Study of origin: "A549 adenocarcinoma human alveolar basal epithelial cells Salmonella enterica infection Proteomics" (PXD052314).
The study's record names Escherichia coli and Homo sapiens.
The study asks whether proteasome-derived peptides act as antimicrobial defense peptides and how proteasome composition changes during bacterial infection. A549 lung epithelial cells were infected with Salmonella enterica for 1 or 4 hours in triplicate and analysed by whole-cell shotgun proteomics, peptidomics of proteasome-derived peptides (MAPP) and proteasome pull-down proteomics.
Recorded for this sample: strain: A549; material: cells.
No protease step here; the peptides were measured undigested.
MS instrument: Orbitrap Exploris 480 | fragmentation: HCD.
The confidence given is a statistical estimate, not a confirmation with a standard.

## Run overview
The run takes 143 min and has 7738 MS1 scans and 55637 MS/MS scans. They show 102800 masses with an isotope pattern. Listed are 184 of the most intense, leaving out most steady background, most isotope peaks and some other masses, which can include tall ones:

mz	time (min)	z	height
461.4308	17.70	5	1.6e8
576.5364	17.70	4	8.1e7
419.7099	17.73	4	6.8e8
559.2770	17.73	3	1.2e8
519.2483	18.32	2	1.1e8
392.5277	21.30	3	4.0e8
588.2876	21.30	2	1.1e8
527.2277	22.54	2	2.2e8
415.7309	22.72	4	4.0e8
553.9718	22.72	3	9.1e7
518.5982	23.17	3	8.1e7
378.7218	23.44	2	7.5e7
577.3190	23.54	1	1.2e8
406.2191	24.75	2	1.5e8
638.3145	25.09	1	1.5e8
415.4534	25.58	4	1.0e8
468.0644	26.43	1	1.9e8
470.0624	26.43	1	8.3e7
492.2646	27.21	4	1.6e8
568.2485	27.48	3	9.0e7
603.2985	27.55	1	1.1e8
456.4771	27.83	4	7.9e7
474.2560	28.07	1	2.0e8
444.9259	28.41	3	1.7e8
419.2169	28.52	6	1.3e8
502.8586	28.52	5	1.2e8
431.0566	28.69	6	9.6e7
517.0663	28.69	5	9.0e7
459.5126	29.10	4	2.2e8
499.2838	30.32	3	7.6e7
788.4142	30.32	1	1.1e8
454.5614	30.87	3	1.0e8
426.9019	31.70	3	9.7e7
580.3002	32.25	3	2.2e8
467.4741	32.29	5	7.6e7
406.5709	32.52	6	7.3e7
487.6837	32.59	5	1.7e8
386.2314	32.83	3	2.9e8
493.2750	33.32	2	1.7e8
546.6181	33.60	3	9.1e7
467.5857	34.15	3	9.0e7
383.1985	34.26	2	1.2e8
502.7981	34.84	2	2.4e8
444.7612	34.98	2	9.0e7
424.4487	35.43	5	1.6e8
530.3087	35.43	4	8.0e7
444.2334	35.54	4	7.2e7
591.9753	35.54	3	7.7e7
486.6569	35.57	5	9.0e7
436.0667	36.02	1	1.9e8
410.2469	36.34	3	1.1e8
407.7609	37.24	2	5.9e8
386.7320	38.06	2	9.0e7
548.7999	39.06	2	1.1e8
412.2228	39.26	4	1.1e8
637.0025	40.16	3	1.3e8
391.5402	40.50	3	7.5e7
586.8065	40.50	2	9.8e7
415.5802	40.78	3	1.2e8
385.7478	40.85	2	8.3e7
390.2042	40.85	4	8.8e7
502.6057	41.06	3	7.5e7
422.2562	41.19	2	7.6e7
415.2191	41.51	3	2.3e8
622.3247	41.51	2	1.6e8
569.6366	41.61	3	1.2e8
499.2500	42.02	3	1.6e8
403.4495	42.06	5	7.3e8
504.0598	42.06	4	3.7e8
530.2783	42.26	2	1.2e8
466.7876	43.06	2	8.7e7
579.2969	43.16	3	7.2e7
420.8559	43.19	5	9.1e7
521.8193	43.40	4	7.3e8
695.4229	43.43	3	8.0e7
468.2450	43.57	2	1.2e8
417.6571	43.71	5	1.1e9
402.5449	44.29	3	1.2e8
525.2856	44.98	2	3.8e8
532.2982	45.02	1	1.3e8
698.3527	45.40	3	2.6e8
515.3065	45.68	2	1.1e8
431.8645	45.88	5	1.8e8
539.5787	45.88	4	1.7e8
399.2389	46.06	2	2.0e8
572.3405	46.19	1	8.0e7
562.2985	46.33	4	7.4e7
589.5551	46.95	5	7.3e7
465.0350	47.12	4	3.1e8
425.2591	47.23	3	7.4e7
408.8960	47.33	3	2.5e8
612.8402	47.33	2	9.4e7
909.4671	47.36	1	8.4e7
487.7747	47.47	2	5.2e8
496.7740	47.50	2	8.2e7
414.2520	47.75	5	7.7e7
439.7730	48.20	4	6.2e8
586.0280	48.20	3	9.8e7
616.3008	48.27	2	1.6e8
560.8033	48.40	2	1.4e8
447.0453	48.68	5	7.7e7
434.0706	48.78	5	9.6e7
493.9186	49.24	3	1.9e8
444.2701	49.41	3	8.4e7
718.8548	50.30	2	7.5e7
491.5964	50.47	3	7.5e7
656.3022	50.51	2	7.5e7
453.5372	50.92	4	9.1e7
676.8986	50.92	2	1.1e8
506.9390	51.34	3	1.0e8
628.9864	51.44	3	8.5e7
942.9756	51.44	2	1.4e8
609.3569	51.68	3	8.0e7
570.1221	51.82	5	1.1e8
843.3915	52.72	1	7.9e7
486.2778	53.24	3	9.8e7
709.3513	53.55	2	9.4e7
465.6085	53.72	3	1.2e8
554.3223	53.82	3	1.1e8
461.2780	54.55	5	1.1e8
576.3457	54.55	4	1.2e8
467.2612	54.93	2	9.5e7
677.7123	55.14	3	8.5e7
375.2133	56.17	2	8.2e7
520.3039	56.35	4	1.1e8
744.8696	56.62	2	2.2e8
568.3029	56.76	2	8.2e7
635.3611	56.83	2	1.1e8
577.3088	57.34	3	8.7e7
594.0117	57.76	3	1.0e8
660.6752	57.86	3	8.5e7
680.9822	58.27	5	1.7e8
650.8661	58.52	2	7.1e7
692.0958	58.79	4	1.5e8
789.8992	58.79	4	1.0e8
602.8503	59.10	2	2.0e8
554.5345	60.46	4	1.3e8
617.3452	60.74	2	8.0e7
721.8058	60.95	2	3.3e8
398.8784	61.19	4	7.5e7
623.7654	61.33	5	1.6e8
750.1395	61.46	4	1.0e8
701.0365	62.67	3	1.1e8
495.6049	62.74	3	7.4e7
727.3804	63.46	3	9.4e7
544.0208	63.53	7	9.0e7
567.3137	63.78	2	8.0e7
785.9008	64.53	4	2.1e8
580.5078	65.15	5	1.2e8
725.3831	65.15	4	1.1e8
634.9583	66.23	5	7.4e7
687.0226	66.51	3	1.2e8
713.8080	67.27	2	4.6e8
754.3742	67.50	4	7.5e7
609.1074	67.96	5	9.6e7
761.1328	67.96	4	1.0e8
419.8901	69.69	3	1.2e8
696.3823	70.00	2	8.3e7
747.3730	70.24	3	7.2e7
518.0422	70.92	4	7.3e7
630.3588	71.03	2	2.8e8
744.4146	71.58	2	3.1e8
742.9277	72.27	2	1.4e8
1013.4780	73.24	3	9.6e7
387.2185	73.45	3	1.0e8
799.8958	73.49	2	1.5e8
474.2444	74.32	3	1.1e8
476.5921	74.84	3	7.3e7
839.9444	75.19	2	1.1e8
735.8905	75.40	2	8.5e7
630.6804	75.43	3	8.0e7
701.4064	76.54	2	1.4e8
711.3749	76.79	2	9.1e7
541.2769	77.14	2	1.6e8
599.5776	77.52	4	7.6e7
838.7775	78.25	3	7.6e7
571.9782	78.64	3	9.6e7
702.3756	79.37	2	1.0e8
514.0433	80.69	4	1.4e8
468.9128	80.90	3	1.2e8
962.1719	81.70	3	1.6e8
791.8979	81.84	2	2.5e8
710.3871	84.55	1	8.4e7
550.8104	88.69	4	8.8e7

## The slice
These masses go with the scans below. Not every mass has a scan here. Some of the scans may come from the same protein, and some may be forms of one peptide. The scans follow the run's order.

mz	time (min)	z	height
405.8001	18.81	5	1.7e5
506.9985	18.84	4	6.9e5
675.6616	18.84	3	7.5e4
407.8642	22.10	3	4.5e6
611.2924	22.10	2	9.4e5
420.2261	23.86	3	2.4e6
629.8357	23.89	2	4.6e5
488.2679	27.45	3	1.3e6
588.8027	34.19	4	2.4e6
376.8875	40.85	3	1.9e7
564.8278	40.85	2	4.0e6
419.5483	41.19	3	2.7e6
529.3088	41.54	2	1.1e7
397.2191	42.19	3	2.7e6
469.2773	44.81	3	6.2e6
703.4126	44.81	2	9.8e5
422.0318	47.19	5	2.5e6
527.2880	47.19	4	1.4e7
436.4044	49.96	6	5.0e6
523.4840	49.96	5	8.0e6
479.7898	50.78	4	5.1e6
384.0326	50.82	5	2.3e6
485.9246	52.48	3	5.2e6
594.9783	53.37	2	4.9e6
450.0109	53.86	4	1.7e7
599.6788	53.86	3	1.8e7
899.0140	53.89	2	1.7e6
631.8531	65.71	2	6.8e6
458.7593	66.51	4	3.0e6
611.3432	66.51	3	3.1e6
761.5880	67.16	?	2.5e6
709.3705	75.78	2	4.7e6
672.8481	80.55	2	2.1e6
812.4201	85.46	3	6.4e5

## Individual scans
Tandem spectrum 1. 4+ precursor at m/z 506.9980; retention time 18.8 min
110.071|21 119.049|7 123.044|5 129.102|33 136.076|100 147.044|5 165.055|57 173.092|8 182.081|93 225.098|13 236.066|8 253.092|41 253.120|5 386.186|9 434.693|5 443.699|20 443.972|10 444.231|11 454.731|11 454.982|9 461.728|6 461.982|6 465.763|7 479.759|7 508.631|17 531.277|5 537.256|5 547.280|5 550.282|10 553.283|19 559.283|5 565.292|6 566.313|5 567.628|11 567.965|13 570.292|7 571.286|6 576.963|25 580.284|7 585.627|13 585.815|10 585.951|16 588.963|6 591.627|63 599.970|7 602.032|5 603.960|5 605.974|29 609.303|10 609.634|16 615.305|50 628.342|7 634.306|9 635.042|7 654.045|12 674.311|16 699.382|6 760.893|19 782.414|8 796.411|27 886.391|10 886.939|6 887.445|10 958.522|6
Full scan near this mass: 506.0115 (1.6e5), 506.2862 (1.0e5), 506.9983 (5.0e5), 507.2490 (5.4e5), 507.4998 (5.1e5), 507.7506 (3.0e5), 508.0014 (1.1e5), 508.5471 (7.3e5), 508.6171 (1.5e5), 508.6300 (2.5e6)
Candidate: DHGARHPDMKKRVEDAY, almost certain
From: T-complex protein 1 subunit zeta (CCT6A, P40227)
Identified fragments: imm H = 110.071, imm Y = 136.076, y1 = 182.081, a2 = 225.098, b2 = 253.092, y2 = 253.120, b7++ = 386.186, b8-H2O++ = 434.693, b8++ = 443.699, b5 = 537.256, b14+++ = 553.283, y9++ = 570.292, b15+++ = 591.627, b16+++ = 615.305, b6 = 674.311, b8 = 886.391, b15++ = 886.939, b15++ isotope = 887.445

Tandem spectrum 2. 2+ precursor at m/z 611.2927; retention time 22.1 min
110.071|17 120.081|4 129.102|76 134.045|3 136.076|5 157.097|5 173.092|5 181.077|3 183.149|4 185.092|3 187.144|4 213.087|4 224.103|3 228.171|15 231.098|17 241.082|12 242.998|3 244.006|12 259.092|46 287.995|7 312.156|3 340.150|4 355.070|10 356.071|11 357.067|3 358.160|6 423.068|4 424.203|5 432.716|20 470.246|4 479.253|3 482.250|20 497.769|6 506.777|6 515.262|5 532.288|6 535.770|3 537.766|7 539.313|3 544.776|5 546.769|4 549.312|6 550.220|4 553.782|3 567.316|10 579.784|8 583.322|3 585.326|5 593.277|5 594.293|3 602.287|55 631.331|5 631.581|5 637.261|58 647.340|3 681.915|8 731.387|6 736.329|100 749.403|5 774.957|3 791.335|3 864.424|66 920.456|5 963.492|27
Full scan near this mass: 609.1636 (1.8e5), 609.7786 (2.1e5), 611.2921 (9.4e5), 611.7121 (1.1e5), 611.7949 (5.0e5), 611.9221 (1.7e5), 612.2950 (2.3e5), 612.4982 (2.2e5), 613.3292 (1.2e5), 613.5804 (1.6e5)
Candidate: EEVKVSREMD, almost certain
From: T-complex protein 1 subunit zeta (CCT6A, P40227)
Identified fragments: y1 = 134.045, int VK = 228.171, a2 = 231.098, b2-H2O = 241.082, b2 = 259.092, b3-H2O = 340.150, b3 = 358.160, y7-NH3++ = 424.203, y7++ = 432.716, b8-H2O++ = 470.246, b8++ = 479.253, y8++ = 482.250, b9-H2O++ = 535.770, y9-H2O++ = 537.766, b9++ = 544.776, y9++ = 546.769, b5-H2O = 567.316, b5 = 585.326, p-H2O++ = 602.287, y5 = 637.261, y6 = 736.329, y7 = 864.424, y8 = 963.492

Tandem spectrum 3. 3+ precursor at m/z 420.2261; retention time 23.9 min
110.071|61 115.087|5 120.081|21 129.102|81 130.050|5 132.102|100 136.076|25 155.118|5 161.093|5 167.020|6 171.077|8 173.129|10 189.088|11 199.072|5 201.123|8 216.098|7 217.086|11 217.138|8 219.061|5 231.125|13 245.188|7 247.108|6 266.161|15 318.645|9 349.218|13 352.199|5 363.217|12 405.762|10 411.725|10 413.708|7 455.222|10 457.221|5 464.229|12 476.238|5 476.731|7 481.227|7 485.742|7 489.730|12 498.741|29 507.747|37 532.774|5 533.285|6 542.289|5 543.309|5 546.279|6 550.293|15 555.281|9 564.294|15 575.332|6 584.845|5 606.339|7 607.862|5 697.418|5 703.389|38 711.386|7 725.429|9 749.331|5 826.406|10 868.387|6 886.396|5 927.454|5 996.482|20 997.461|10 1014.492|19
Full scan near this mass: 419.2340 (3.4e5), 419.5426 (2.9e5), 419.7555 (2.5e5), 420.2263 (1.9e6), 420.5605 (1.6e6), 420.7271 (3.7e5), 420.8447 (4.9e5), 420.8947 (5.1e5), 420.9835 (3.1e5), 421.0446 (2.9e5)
Candidate: KHKSETDTSLI, almost certain
From: T-complex protein 1 subunit zeta (CCT6A, P40227)
Identified fragments: imm H = 110.071, y1 = 132.102, int TS-CO = 161.093, int TS-H2O = 171.077, int SL-CO = 173.129, int TS = 189.088, int SL = 201.123, y2 = 245.188, b2 = 266.161, b7++ = 413.708, b8-H2O++ = 455.222, b8++ = 464.229, b9-H2O++ = 498.741, b9++ = 507.747, b10-H2O++ = 555.281, b10++ = 564.294, b6 = 711.386, b7 = 826.406, b8 = 927.454, b9-H2O = 996.482, b9-NH3 = 997.461, b9 = 1014.492

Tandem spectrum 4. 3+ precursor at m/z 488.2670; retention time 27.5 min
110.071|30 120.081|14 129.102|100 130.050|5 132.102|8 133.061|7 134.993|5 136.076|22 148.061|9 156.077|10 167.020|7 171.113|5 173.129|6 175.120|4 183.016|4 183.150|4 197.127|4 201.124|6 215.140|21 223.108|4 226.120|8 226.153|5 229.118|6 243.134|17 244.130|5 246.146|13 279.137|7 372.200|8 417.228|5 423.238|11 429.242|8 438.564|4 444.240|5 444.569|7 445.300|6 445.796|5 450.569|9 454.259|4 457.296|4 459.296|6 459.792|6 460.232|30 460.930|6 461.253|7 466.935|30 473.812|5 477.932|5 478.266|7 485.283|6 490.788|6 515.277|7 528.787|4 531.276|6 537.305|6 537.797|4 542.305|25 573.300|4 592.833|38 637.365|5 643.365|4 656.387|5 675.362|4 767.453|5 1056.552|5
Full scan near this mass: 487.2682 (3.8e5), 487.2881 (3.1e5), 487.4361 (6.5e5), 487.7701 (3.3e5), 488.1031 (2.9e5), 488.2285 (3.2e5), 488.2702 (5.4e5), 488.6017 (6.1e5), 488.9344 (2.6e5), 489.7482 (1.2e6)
Candidate: RTNLGPKGTMKM[+15.9949]L, almost certain
From: T-complex protein 1 subunit zeta (CCT6A, P40227) (or a close relative)
Identified fragments: y1 = 132.102, y2-CH4SO = 215.140, y2 = 279.137, b3 = 372.200, b9-H2O++ = 454.259, y8++ = 461.253, p-CH4SO+++ = 466.935, b4 = 485.283, b10++ = 528.787, b5 = 542.305, b11++ = 592.833, b7 = 767.453

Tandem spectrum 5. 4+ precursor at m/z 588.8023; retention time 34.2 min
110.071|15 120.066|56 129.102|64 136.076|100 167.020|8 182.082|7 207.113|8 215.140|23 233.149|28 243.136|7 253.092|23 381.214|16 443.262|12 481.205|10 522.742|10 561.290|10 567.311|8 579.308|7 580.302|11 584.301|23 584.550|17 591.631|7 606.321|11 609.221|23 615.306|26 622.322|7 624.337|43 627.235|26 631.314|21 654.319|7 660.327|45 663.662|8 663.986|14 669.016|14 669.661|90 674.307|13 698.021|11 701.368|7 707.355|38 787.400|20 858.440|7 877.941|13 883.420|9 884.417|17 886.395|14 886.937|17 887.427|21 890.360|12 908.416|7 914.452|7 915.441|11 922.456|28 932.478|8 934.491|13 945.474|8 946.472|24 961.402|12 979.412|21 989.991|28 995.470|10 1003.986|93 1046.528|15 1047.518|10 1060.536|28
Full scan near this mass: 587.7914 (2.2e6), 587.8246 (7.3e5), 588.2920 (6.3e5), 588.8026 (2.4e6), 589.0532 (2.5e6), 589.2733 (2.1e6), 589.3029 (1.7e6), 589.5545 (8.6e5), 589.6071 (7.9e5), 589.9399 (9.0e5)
Relative to scan 1, this peptide measures about 327.22 Da heavier. Recurring here: that scan's b2, b8, b15++, b15+++ and b16+++.
Candidate: DHGARHPDMKKRVEDAYILT, highly likely
From: T-complex protein 1 subunit zeta (CCT6A, P40227)
Identified fragments: imm H = 110.071, y1 = 120.066, imm Y = 136.076, y2-H2O = 215.140, y2 = 233.149, b2 = 253.092, p-H2O++++ = 584.301, p-NH3++++ = 584.550, b15+++ = 591.631, b16+++ = 615.306, b17+++ = 669.661, b18+++ = 707.355, b8 = 886.395, b15++ = 886.937, b16++ = 922.456, b17-NH3++ = 995.470, b17++ = 1003.986, b18++ = 1060.536
Probably mixed in: EGDHSTPPSAYGSVKAY [z=3] - y1 = 182.082, y3 = 381.214, y5 = 567.311, y6 = 624.337, b6 = 627.235, y7 = 787.400, y8 = 858.440, y9 = 945.474, b10 = 979.412

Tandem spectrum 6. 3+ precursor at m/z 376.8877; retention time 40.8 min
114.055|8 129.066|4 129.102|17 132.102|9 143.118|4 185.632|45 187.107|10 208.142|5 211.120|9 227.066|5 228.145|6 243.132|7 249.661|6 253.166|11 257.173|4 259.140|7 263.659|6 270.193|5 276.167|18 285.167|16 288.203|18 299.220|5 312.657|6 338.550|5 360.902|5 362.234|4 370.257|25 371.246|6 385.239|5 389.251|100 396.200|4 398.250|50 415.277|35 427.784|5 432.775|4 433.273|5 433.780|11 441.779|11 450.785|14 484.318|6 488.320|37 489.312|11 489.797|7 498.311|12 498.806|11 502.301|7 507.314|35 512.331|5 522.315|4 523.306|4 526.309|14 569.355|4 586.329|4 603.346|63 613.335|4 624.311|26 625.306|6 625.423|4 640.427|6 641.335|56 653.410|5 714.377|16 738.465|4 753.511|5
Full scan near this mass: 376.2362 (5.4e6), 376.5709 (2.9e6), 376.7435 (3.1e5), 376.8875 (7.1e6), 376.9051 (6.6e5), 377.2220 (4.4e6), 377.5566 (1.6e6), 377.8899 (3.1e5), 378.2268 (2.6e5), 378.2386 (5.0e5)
Candidate: ARGLQDVLRT, almost certain
From: T-complex protein 1 subunit zeta (CCT6A, P40227) (or a close relative)
Identified fragments: b2-NH3 = 211.120, b2 = 228.145, a3 = 257.173, y2-NH3 = 259.140, b5++ = 263.659, int LR = 270.193, y2 = 276.167, b3 = 285.167, b6-NH3++ = 312.657, a4 = 370.257, y3 = 389.251, b4 = 398.250, y4 = 488.320, a5 = 498.311, b5 = 526.309, y5 = 603.346, b6-NH3 = 624.311, b6 = 641.335, y6-NH3 = 714.377

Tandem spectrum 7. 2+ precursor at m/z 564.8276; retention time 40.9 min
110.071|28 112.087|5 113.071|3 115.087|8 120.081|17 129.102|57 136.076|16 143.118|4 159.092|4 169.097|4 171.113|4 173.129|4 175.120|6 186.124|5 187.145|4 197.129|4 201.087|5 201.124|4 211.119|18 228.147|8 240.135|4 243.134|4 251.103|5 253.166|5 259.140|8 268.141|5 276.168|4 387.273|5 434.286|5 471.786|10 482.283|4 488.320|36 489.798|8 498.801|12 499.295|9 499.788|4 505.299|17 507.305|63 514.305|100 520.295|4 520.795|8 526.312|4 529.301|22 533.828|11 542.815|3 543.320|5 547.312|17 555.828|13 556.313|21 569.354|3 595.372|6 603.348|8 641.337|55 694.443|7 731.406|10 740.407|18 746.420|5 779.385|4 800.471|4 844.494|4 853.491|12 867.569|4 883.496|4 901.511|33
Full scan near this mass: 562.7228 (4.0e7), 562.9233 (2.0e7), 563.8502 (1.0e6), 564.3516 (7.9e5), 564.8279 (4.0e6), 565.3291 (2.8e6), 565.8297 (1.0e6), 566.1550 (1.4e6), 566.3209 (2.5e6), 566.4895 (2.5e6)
Same neutral mass as scan 6, at another charge and at about the same time. Shared peaks include scan 6's b2, b5, b6, y2, y4 and y5.
Candidate: ARGLQDVLRT, almost certain
From: T-complex protein 1 subunit zeta (CCT6A, P40227) (or a close relative)
Identified fragments: imm R-NH3 = 112.087, b2-NH3 = 211.119, b2 = 228.147, y2-NH3 = 259.140, b3-NH3 = 268.141, y2 = 276.168, y4 = 488.320, b9++ = 505.299, y9-NH3++ = 520.795, b5 = 526.312, p-H2O++ = 555.828, p-NH3++ = 556.313, y5 = 603.348, b6 = 641.337, y6 = 731.406, b7 = 740.407, y7 = 844.494, b8 = 853.491, y8-H2O = 883.496, y8 = 901.511

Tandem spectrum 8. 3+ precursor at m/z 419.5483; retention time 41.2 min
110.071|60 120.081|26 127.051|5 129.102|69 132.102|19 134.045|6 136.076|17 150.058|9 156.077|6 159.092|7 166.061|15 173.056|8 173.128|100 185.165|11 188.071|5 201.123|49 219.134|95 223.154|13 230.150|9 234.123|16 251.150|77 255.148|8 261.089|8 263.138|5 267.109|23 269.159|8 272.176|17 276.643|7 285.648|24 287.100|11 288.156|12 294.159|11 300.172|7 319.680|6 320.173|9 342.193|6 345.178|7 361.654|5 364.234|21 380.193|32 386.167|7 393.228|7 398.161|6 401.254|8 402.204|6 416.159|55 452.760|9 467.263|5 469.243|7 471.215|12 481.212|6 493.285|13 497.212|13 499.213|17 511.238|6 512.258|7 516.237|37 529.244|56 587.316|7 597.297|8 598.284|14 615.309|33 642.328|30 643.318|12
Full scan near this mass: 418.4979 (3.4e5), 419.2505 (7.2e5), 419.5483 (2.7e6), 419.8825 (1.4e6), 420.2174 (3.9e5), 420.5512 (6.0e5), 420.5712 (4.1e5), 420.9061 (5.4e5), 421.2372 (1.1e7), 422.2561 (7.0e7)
Candidate: TKDGNVLLHEM, almost certain
From: T-complex protein 1 subunit zeta (CCT6A, P40227)
Identified fragments: imm H = 110.071, y1 = 150.058, b2 = 230.150, y2-H2O = 261.089, int DGN = 287.100, b3 = 345.178, int LLH = 364.234, int LHE = 380.193, int DGNV = 386.167, y3 = 416.159, b5-NH3 = 499.213, y4-H2O = 511.238, b5 = 516.237, y4 = 529.244, a6 = 587.316, b6-H2O = 597.297, b6-NH3 = 598.284, b6 = 615.309, y5 = 642.328

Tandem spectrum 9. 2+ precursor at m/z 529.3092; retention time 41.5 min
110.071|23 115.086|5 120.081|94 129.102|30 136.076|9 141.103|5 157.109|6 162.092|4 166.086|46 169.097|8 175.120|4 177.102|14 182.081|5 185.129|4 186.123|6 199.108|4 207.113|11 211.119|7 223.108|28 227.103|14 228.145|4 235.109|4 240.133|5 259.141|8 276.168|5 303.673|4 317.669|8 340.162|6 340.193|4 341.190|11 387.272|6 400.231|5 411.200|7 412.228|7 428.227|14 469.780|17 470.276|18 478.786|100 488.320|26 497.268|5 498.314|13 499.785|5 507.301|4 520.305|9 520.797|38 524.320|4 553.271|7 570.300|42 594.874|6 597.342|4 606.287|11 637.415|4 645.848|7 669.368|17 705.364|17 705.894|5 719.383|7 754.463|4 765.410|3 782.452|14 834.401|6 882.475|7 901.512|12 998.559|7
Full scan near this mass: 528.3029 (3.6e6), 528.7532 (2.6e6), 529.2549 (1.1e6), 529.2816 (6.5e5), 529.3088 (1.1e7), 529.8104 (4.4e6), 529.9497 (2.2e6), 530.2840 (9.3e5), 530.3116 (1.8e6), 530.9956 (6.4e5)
Relative to scan 7, this peptide measures about 71.04 Da lighter. Shared peaks include that scan's y2, y4 and y8. Moved by the same mass, divided by the ion's charge: that scan's b6 to 570.300 (b5 here), b7 to 669.368 (b6 here), b8 to 782.452 (b7 here), b9++ to 469.780 (b8++ here).
Candidate: RGLQDVLRT, almost certain
From: T-complex protein 1 subunit zeta (CCT6A, P40227) (or a close relative)
Identified fragments: y2-NH3 = 259.141, y2 = 276.168, b8++ = 469.780, y4 = 488.320, p-H2O++ = 520.305, p-NH3++ = 520.797, b5-NH3 = 553.271, b5 = 570.300, b6 = 669.368, a7 = 754.463, b7 = 782.452, y8 = 901.512

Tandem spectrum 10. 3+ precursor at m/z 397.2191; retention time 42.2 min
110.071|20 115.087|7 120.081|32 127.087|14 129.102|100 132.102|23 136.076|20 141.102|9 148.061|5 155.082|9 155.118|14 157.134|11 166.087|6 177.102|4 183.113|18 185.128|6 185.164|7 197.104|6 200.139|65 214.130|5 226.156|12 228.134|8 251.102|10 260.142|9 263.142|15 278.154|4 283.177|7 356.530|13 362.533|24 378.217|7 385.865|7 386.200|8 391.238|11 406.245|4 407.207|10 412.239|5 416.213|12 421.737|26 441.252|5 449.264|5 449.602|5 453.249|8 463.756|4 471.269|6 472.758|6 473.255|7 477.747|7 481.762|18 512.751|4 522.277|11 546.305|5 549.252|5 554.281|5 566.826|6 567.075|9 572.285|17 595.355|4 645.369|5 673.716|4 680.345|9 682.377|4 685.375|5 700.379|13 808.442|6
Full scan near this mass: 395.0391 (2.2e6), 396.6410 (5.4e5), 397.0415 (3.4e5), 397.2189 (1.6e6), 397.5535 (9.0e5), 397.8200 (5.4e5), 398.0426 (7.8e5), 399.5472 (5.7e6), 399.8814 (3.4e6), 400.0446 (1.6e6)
Candidate: NLGPKGTMKML, almost certain
From: T-complex protein 1 subunit zeta (CCT6A, P40227) (or a close relative)
Identified fragments: y1 = 132.102, a2 = 200.139, b2 = 228.134, y2 = 263.142, int GPK = 283.177, y3 = 391.238, y8++ = 453.249, y9-H2O++ = 472.758, y9-H2O++ isotope = 473.255, y9++ = 481.762, y4 = 522.277, y6 = 680.345, y7 = 808.442

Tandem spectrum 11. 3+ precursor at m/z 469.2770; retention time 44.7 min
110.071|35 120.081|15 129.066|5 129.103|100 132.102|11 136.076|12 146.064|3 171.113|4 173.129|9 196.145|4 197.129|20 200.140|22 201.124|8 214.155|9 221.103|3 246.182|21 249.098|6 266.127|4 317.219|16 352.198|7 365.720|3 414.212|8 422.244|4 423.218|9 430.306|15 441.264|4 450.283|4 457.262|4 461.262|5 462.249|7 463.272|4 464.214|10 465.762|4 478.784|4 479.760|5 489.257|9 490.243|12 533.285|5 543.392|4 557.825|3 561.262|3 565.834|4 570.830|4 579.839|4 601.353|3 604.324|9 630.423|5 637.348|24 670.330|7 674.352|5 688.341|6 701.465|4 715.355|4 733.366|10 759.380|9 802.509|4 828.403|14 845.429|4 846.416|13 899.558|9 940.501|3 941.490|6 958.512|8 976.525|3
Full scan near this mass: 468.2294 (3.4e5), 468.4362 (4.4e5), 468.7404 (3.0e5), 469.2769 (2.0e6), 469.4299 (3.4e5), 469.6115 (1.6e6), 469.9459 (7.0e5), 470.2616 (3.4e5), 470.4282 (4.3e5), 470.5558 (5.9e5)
Candidate: QIQHPTASLIAKV, almost certain
From: T-complex protein 1 subunit zeta (CCT6A, P40227) (or a close relative)
Identified fragments: imm H = 110.071, a2 = 214.155, y2 = 246.182, y3 = 317.219, b3-H2O = 352.198, b8-H2O++ = 423.218, y4 = 430.306, y9++ = 450.283, p-H2O+++ = 463.272, b9-H2O++ = 479.760, b4-H2O = 489.257, b4-NH3 = 490.243, y5 = 543.392, b5 = 604.324, y6 = 630.423, b6-NH3 = 688.341, y7 = 701.465, b7-NH3 = 759.380, y8 = 802.509, b8-H2O = 845.429, b8-NH3 = 846.416, y9 = 899.558, b9-H2O = 958.512, b9 = 976.525

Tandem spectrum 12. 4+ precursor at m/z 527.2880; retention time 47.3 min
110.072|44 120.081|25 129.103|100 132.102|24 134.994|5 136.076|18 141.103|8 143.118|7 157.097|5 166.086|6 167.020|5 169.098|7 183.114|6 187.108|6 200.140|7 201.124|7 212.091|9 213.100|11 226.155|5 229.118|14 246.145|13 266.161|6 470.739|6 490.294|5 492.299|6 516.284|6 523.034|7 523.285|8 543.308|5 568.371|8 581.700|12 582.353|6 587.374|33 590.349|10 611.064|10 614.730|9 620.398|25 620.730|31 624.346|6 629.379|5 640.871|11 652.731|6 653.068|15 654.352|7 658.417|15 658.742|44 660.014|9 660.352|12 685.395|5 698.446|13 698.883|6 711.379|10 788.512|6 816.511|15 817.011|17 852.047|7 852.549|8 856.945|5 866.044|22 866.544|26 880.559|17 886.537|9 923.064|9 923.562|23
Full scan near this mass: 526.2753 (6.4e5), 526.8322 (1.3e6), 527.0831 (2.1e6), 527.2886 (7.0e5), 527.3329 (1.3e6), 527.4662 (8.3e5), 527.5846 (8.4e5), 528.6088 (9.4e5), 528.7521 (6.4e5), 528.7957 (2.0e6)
Candidate: KHKSETDTSLIRGLVLDHG, highly likely
From: T-complex protein 1 subunit zeta (CCT6A, P40227)
Identified fragments: imm H = 110.072, y2 = 213.100, b2 = 266.161, y9++ = 490.294, p-NH3++++ = 523.034, p-NH3++++ isotope = 523.285, y11++ = 590.349, y12++ = 640.871, y18+++ = 660.014, y18+++ isotope = 660.352, b12++ = 698.883, b6 = 711.379, y16++ = 856.945

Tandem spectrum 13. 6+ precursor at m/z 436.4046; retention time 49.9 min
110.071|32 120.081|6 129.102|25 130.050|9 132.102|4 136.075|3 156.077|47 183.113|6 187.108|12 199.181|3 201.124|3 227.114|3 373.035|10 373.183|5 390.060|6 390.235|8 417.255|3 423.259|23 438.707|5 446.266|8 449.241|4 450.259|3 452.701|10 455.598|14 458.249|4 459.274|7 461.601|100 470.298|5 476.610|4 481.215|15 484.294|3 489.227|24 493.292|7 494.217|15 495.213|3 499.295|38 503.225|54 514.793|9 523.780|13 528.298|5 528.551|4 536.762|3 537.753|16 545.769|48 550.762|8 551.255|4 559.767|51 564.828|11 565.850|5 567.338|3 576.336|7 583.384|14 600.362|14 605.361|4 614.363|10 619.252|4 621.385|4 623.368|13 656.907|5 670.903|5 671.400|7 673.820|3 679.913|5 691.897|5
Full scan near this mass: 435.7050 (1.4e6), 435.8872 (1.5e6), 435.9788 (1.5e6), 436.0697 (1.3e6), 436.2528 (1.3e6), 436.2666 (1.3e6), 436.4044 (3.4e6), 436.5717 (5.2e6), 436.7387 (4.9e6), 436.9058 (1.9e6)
Candidate: SREMDRETLIDVARTSLRTKVH, highly likely
From: T-complex protein 1 subunit zeta (CCT6A, P40227)
Identified fragments: imm H = 110.071, y1 = 156.077, int SL-H2O = 183.113, int SL = 201.124, b2-NH3 = 227.114, b3 = 373.183, y10+++ = 390.235, y11+++ = 423.259, b7++ = 452.701, y12+++ = 461.601, b8-H2O++ = 494.217, y13+++ = 499.295, b8++ = 503.225, b9-H2O++ = 550.762, b9-NH3++ = 551.255, b9++ = 559.767, y10-NH3++ = 576.336, b5 = 619.252, y5-NH3 = 623.368, b11++ = 673.820, y12++ = 691.897

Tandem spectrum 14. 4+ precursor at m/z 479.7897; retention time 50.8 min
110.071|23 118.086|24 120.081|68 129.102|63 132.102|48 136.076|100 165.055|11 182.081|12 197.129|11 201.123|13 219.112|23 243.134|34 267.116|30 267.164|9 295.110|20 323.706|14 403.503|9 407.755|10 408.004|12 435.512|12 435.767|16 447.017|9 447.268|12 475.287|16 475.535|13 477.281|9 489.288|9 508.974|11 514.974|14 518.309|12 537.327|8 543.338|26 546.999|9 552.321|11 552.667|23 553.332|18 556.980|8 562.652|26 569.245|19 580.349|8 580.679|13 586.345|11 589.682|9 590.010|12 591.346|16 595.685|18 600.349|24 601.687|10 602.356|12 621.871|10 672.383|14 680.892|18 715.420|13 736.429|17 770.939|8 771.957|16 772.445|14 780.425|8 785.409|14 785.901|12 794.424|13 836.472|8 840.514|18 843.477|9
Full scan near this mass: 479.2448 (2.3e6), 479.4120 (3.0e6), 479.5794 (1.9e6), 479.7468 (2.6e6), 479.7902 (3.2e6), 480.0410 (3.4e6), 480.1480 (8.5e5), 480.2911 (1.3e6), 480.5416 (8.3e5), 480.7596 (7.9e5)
Candidate: ERKFIEDRVKKIIEL, highly likely
From: T-complex protein 1 subunit zeta (CCT6A, P40227)
Identified fragments: imm F = 120.081, y1 = 132.102, y2-H2O = 243.134, p-H2O++++ = 475.287, p-NH3++++ = 475.535, b11+++ = 477.281, b12+++ = 514.974, b13+++ = 552.667, b14+++ = 595.685, y10++ = 621.871, b11++ = 715.420, b12++ = 771.957

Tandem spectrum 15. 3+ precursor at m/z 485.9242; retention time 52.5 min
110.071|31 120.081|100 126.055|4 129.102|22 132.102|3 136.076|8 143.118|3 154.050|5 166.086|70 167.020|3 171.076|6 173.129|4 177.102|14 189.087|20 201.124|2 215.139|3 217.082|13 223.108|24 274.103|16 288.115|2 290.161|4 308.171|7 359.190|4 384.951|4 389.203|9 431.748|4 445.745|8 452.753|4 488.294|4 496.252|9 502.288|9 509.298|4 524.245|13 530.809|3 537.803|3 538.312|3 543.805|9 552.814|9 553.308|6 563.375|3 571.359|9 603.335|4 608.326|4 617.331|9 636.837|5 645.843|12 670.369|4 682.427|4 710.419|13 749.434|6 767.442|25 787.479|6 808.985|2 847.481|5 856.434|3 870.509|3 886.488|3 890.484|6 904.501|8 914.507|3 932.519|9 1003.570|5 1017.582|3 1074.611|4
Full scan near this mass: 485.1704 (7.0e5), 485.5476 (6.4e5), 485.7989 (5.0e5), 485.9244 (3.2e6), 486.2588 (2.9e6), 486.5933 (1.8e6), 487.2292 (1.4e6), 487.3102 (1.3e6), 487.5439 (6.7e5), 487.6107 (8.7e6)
Candidate: SEGLHPRIITEGF, almost certain
From: T-complex protein 1 subunit zeta (CCT6A, P40227)
Identified fragments: imm H = 110.071, imm F = 120.081, y1 = 166.086, a2 = 189.087, int IT = 215.139, b2 = 217.082, y2 = 223.108, b3 = 274.103, int GLH = 308.171, b7++ = 389.203, b8++ = 445.745, a5 = 496.252, b9++ = 502.288, b5 = 524.245, b10-H2O++ = 543.805, b10++ = 552.814, b11-H2O++ = 608.326, b11++ = 617.331, b12-H2O++ = 636.837, b12++ = 645.843, int PRIITE = 710.419, b8 = 890.484, y8-H2O = 914.507, y8 = 932.519, b9 = 1003.570

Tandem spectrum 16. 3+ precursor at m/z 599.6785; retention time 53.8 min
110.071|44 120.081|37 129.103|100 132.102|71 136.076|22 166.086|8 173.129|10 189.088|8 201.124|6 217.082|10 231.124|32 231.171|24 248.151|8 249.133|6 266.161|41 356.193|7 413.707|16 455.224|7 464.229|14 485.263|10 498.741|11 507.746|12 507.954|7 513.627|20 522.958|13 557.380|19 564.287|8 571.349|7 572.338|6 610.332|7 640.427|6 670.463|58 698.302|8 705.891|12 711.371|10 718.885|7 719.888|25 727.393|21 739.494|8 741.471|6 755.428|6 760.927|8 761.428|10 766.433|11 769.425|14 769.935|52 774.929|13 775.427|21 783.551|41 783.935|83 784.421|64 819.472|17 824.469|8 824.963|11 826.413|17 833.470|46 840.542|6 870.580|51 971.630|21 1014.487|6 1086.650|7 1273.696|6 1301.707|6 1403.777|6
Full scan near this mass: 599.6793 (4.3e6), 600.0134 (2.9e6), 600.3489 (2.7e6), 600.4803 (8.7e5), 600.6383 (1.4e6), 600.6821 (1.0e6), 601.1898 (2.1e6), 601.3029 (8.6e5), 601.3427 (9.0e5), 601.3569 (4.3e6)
Against scan 3, this peptide measures about 538.36 Da heavier. Recurring here: scan 3's b6, b7, b7++, b8++, b9, b9++, b10++ and y1. Shifted by that mass: scan 3's y2 to 783.551 (y7 here).
Candidate: KHKSETDTSLIRGLVL, almost certain
From: T-complex protein 1 subunit zeta (CCT6A, P40227)
Identified fragments: imm H = 110.071, y1 = 132.102, int SL-CO = 173.129, int TS = 189.088, int SL = 201.124, int SE = 217.082, y2 = 231.171, b2-H2O = 248.151, b2-NH3 = 249.133, b2 = 266.161, b6++ = 356.193, b7++ = 413.707, b8-H2O++ = 455.224, b8++ = 464.229, b9-H2O++ = 498.741, b9++ = 507.746, y5 = 557.380, b10++ = 564.287, b5 = 610.332, y6 = 670.463, b6 = 711.371, b13-NH3++ = 718.885, b13++ = 727.393, y14++ = 766.433, b14-H2O++ = 774.929, b14-NH3++ = 775.427, y7 = 783.551, b14++ = 783.935, b15-H2O++ = 824.469, b15-NH3++ = 824.963, b7 = 826.413, b15++ = 833.470, y8 = 870.580, y9 = 971.630, b9 = 1014.487, y10 = 1086.650, y13 = 1403.777

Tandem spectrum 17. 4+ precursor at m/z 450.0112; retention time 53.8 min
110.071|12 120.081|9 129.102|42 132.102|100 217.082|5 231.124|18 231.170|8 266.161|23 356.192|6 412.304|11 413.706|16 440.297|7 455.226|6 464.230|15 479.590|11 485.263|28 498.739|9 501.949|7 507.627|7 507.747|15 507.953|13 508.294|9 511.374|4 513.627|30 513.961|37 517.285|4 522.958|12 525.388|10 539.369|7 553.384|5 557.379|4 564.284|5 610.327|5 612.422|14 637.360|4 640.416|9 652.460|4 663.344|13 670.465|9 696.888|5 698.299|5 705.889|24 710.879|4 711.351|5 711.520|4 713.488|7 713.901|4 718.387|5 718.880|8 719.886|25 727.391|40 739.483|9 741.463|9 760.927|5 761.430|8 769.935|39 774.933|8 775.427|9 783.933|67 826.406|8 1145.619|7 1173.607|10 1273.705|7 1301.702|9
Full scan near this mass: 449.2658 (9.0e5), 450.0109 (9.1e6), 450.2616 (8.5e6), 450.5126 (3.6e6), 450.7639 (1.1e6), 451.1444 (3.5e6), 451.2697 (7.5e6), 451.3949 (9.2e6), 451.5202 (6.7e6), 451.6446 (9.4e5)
Same neutral mass as scan 16, at another charge and at about the same time. Recurring here: that scan's b9++, b10++, b13++, b14++, y1, y2, y5 and y6.
Candidate: KHKSETDTSLIRGLVL, almost certain
From: T-complex protein 1 subunit zeta (CCT6A, P40227)
Identified fragments: imm H = 110.071, y1 = 132.102, int SE = 217.082, y2 = 231.170, b2 = 266.161, b6++ = 356.192, b7++ = 413.706, int LIRG = 440.297, b8-H2O++ = 455.226, b8++ = 464.230, b13+++ = 485.263, b9-H2O++ = 498.739, b9++ = 507.747, b14+++ = 522.958, y5 = 557.379, b10++ = 564.284, b5 = 610.327, y6 = 670.465, b13-H2O++ = 718.387, b13-NH3++ = 718.880, b13++ = 727.391, b14-H2O++ = 774.933, b14-NH3++ = 775.427, b14++ = 783.933, b7 = 826.406

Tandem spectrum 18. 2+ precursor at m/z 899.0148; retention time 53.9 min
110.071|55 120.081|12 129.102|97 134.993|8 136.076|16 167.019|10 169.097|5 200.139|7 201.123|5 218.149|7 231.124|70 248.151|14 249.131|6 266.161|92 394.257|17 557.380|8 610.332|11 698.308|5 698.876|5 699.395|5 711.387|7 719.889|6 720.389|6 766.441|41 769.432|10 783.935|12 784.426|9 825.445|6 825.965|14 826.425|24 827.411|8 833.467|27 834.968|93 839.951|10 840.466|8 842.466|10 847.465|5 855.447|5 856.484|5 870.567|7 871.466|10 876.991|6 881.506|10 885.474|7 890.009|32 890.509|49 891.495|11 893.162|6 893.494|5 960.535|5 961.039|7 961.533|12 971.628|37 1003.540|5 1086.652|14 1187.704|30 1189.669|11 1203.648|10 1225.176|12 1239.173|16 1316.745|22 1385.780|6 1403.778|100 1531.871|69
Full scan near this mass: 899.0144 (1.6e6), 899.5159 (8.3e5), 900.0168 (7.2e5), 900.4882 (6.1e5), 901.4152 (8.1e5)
Same neutral mass as scan 17, at another charge and at about the same time. Shared peaks include that scan's b2, b5, b14++ and y5.
Candidate: KHKSETDTSLIRGLVL, almost certain
From: T-complex protein 1 subunit zeta (CCT6A, P40227)
Identified fragments: imm H = 110.071, int SL = 201.123, b2-H2O = 248.151, b2-NH3 = 249.131, b2 = 266.161, b3 = 394.257, y5 = 557.380, b5 = 610.332, b12++ = 698.876, b6 = 711.387, y14++ = 766.441, b14++ = 783.935, y15-H2O++ = 825.965, b15++ = 833.467, y15++ = 834.968, p-H2O++ = 890.009, p-NH3++ = 890.509, y9 = 971.628, y10 = 1086.652, y11 = 1187.704, y12 = 1316.745, y13-H2O = 1385.780, y13 = 1403.778, y14 = 1531.871

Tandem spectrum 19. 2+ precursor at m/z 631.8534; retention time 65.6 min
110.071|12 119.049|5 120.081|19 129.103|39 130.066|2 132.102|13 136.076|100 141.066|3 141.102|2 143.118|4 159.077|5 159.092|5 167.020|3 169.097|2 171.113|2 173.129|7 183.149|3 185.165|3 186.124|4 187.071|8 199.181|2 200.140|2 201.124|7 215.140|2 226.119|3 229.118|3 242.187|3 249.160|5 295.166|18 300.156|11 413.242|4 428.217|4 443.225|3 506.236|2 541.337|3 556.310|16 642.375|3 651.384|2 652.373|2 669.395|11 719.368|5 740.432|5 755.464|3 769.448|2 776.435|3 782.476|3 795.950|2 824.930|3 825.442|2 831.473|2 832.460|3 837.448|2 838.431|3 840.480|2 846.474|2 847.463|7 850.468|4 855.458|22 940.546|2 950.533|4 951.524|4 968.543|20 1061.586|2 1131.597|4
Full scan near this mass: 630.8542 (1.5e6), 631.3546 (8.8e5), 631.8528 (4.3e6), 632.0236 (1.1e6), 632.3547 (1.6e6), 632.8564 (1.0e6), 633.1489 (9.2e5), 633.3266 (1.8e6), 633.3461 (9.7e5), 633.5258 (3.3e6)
Candidate: GELLKQADLYI, almost certain
From: T-complex protein 1 subunit zeta (CCT6A, P40227) (or a close relative)
Identified fragments: y1 = 132.102, imm Y = 136.076, a2 = 159.077, b2 = 187.071, int DL-CO = 201.124, int DL = 229.118, int LK = 242.187, y2 = 295.166, b3 = 300.156, b4 = 413.242, int QADL = 428.217, int KQAD = 443.225, b5 = 541.337, b6-H2O = 651.384, b6-NH3 = 652.373, b6 = 669.395, b7 = 740.432, y7-H2O = 832.460, b8-H2O = 837.448, b8-NH3 = 838.431, y7 = 850.468, b8 = 855.458, a9 = 940.546, b9-H2O = 950.533, b9-NH3 = 951.524, b9 = 968.543, b10 = 1131.597

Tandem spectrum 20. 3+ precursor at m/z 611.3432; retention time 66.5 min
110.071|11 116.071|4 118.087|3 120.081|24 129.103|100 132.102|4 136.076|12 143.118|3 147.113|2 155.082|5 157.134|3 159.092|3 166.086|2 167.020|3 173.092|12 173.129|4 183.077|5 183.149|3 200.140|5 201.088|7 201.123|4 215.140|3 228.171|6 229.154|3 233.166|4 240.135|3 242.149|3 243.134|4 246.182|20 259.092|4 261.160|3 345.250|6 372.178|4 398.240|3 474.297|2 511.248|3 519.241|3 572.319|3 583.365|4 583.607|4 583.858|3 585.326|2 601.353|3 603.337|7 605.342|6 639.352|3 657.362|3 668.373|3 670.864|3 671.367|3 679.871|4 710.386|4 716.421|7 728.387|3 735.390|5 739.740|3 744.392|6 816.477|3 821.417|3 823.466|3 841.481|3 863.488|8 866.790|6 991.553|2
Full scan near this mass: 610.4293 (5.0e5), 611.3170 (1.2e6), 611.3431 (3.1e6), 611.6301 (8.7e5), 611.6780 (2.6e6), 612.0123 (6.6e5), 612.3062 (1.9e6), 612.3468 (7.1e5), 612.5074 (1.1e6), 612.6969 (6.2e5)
Candidate: EAAKEKALQFLEEVKV, almost certain
From: T-complex protein 1 subunit zeta (CCT6A, P40227)
Identified fragments: y1 = 118.087, imm F = 120.081, a2 = 173.092, y3++ = 173.129, b2-H2O = 183.077, int AK = 200.140, b2 = 201.088, int LE-CO = 215.140, y2-H2O = 228.171, y2-NH3 = 229.154, int FL-CO = 233.166, int LQ = 242.149, int LE = 243.134, y2 = 246.182, int EE = 259.092, int FL = 261.160, y3 = 345.250, int LEE = 372.178, y4 = 474.297, b5-H2O = 511.248, y5-H2O = 585.326, y5 = 603.337, p-H2O+++ = 605.342, b6-H2O = 639.352, b6 = 657.362, b12-H2O++ = 670.864, b12-H2O++ isotope = 671.367, b12++ = 679.871, b7-H2O = 710.386, y6 = 716.421, b13-H2O++ = 735.390, b13++ = 744.392, y14++ = 816.477, b8-H2O = 823.466, b8 = 841.481, y7 = 863.488, y8 = 991.553

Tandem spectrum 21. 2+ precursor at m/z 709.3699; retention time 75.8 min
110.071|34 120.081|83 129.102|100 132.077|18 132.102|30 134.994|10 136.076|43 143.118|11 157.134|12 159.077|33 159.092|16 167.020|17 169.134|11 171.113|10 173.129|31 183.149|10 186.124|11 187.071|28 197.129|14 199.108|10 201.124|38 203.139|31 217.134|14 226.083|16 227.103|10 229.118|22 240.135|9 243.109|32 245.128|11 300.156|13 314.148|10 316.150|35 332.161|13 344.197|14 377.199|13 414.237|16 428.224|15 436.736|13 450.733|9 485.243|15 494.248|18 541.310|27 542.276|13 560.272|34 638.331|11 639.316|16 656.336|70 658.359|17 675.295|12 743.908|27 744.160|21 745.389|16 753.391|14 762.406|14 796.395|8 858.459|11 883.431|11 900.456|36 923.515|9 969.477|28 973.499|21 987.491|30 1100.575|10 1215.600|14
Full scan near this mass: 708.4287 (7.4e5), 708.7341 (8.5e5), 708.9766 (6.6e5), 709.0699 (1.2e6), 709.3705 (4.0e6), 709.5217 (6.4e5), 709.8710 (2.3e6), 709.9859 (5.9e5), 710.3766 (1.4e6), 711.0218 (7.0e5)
Candidate: NQKGIDPFSLDAL, almost certain
From: T-complex protein 1 subunit zeta (CCT6A, P40227)
Identified fragments: imm F = 120.081, y1 = 132.102, int GI-CO = 143.118, int DA-CO = 159.077, int GI = 171.113, int SL-CO = 173.129, int KG = 186.124, int DA = 187.071, int SL = 201.124, y2 = 203.139, int PF-CO = 217.134, b2-NH3 = 226.083, int ID = 229.118, b2 = 243.109, int PF = 245.128, y3-H2O = 300.156, int PFS-H2O = 314.148, int SLD = 316.150, int PFS = 332.161, b7++ = 377.199, int KGID = 414.237, b4 = 428.224, b8++ = 450.733, b9-H2O++ = 485.243, b9++ = 494.248, b5 = 541.310, b10-NH3++ = 542.276, int PFSLD = 560.272, b6-H2O = 638.331, b6-NH3 = 639.316, b6 = 656.336, b7 = 753.391, y7 = 762.406, b8-NH3 = 883.431, b8 = 900.456, b9-H2O = 969.477, b9 = 987.491, b10 = 1100.575, b11 = 1215.600

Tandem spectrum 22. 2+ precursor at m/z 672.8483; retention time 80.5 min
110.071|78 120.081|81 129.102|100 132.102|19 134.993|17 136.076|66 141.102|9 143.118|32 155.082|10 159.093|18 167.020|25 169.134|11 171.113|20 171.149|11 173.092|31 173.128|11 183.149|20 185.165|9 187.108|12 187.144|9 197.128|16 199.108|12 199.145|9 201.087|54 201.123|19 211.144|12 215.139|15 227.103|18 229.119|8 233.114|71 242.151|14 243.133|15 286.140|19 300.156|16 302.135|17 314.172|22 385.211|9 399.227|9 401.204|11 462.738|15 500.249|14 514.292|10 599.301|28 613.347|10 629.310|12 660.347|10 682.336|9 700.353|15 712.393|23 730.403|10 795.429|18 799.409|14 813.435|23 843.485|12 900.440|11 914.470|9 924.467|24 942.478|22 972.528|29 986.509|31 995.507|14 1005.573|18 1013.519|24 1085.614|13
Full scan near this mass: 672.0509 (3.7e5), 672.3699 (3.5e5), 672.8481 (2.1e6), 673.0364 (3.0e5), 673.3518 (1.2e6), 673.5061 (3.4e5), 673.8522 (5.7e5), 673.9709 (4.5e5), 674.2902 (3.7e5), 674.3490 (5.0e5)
Candidate: AELADVLTEAVVD, almost certain
From: T-complex protein 1 subunit zeta (CCT6A, P40227)
Identified fragments: a2 = 173.092, b2 = 201.087, y2 = 233.114, int ADV = 286.140, int LAD = 300.156, int TEA = 302.135, b3 = 314.172, b4 = 385.211, int LADV = 399.227, int TEAV = 401.204, b6 = 599.301, b7 = 712.393, b8-H2O = 795.429, b8 = 813.435, b9-H2O = 924.467, b9 = 942.478, b10-H2O = 995.507, b10 = 1013.519

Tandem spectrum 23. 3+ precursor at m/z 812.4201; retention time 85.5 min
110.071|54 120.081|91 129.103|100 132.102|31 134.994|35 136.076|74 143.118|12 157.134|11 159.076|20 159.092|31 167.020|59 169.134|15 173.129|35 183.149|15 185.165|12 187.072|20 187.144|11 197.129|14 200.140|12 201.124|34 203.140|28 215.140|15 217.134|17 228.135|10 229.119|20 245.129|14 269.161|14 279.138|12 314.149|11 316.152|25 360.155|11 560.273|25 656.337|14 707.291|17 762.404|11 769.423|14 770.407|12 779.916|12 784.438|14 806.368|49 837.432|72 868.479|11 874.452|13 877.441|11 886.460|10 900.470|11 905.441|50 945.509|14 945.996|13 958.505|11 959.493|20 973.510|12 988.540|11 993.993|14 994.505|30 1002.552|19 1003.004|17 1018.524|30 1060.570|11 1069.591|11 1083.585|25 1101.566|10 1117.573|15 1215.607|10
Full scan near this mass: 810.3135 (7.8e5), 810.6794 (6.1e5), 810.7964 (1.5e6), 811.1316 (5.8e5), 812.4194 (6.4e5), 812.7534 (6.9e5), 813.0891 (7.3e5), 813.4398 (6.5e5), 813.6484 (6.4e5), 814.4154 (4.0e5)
Against scan 21, this peptide measures about 1017.51 Da heavier. Shared peaks include that scan's y1, y2 and y7. Moved by the same mass, divided by the ion's charge: that scan's b8++ to 959.493 (b18++ here), b9++ to 1003.004 (b19++ here).
Candidate: GDSDKGFVVINQKGIDPFSLDAL, highly likely
From: T-complex protein 1 subunit zeta (CCT6A, P40227)
Identified fragments: imm F = 120.081, y1 = 132.102, y2 = 203.140, int SLD = 316.152, int DPF = 360.155, int PFSLD = 560.273, y7 = 762.404, b15++ = 779.916, b8 = 806.368, b16++ = 837.432, y8 = 877.441, b9 = 905.441, y18-NH3++ = 958.505, b18++ = 959.493, b19-H2O++ = 993.993, b19-NH3++ = 994.505, b19++ = 1003.004, b10 = 1018.524

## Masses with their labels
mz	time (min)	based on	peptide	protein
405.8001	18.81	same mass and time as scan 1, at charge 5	DHGARHPDMKKRVEDAY	CCT6A
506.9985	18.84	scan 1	DHGARHPDMKKRVEDAY	CCT6A
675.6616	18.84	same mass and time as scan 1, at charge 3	DHGARHPDMKKRVEDAY	CCT6A
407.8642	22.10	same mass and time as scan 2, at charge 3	EEVKVSREMD	CCT6A
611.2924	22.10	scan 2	EEVKVSREMD	CCT6A
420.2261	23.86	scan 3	KHKSETDTSLI	CCT6A
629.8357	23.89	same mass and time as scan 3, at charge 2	KHKSETDTSLI	CCT6A
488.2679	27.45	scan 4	RTNLGPKGTMKM[+15.9949]L	CCT6A (or a close relative)
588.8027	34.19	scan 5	DHGARHPDMKKRVEDAYILT	CCT6A
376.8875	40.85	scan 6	ARGLQDVLRT	CCT6A (or a close relative)
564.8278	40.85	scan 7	ARGLQDVLRT	CCT6A (or a close relative)
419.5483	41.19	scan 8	TKDGNVLLHEM	CCT6A
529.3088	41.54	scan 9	RGLQDVLRT	CCT6A (or a close relative)
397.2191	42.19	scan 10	NLGPKGTMKML	CCT6A (or a close relative)
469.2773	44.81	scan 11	QIQHPTASLIAKV	CCT6A (or a close relative)
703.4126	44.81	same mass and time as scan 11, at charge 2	QIQHPTASLIAKV	CCT6A (or a close relative)
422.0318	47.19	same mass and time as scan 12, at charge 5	KHKSETDTSLIRGLVLDHG	CCT6A
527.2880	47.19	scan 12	KHKSETDTSLIRGLVLDHG	CCT6A
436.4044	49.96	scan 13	SREMDRETLIDVARTSLRTKVH	CCT6A
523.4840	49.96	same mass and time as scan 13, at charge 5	SREMDRETLIDVARTSLRTKVH	CCT6A
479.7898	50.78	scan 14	ERKFIEDRVKKIIEL	CCT6A
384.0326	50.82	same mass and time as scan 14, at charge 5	ERKFIEDRVKKIIEL	CCT6A
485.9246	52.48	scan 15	SEGLHPRIITEGF	CCT6A
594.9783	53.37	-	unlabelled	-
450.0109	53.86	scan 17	KHKSETDTSLIRGLVL	CCT6A
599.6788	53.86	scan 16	KHKSETDTSLIRGLVL	CCT6A
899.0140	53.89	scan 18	KHKSETDTSLIRGLVL	CCT6A
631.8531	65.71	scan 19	GELLKQADLYI	CCT6A (or a close relative)
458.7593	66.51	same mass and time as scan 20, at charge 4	EAAKEKALQFLEEVKV	CCT6A
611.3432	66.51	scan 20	EAAKEKALQFLEEVKV	CCT6A
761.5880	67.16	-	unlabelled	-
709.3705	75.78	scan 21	NQKGIDPFSLDAL	CCT6A
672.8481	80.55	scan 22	AELADVLTEAVVD	CCT6A
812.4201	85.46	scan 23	GDSDKGFVVINQKGIDPFSLDAL	CCT6A

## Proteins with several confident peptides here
- Scans 1, 2, 3, 4, 5, 6, 7, 8, 9, 10, 11, 12, 13, 14, 15, 16, 17, 18, 19, 20, 21, 22 and 23: 20 peptides of T-complex protein 1 subunit zeta (CCT6A, P40227). These scans cover residues 27-47, 57-80, 100-174, 197-232, 263-277 and 283-305 of its 531 residues. 6 of the peptides could also come from a close relative.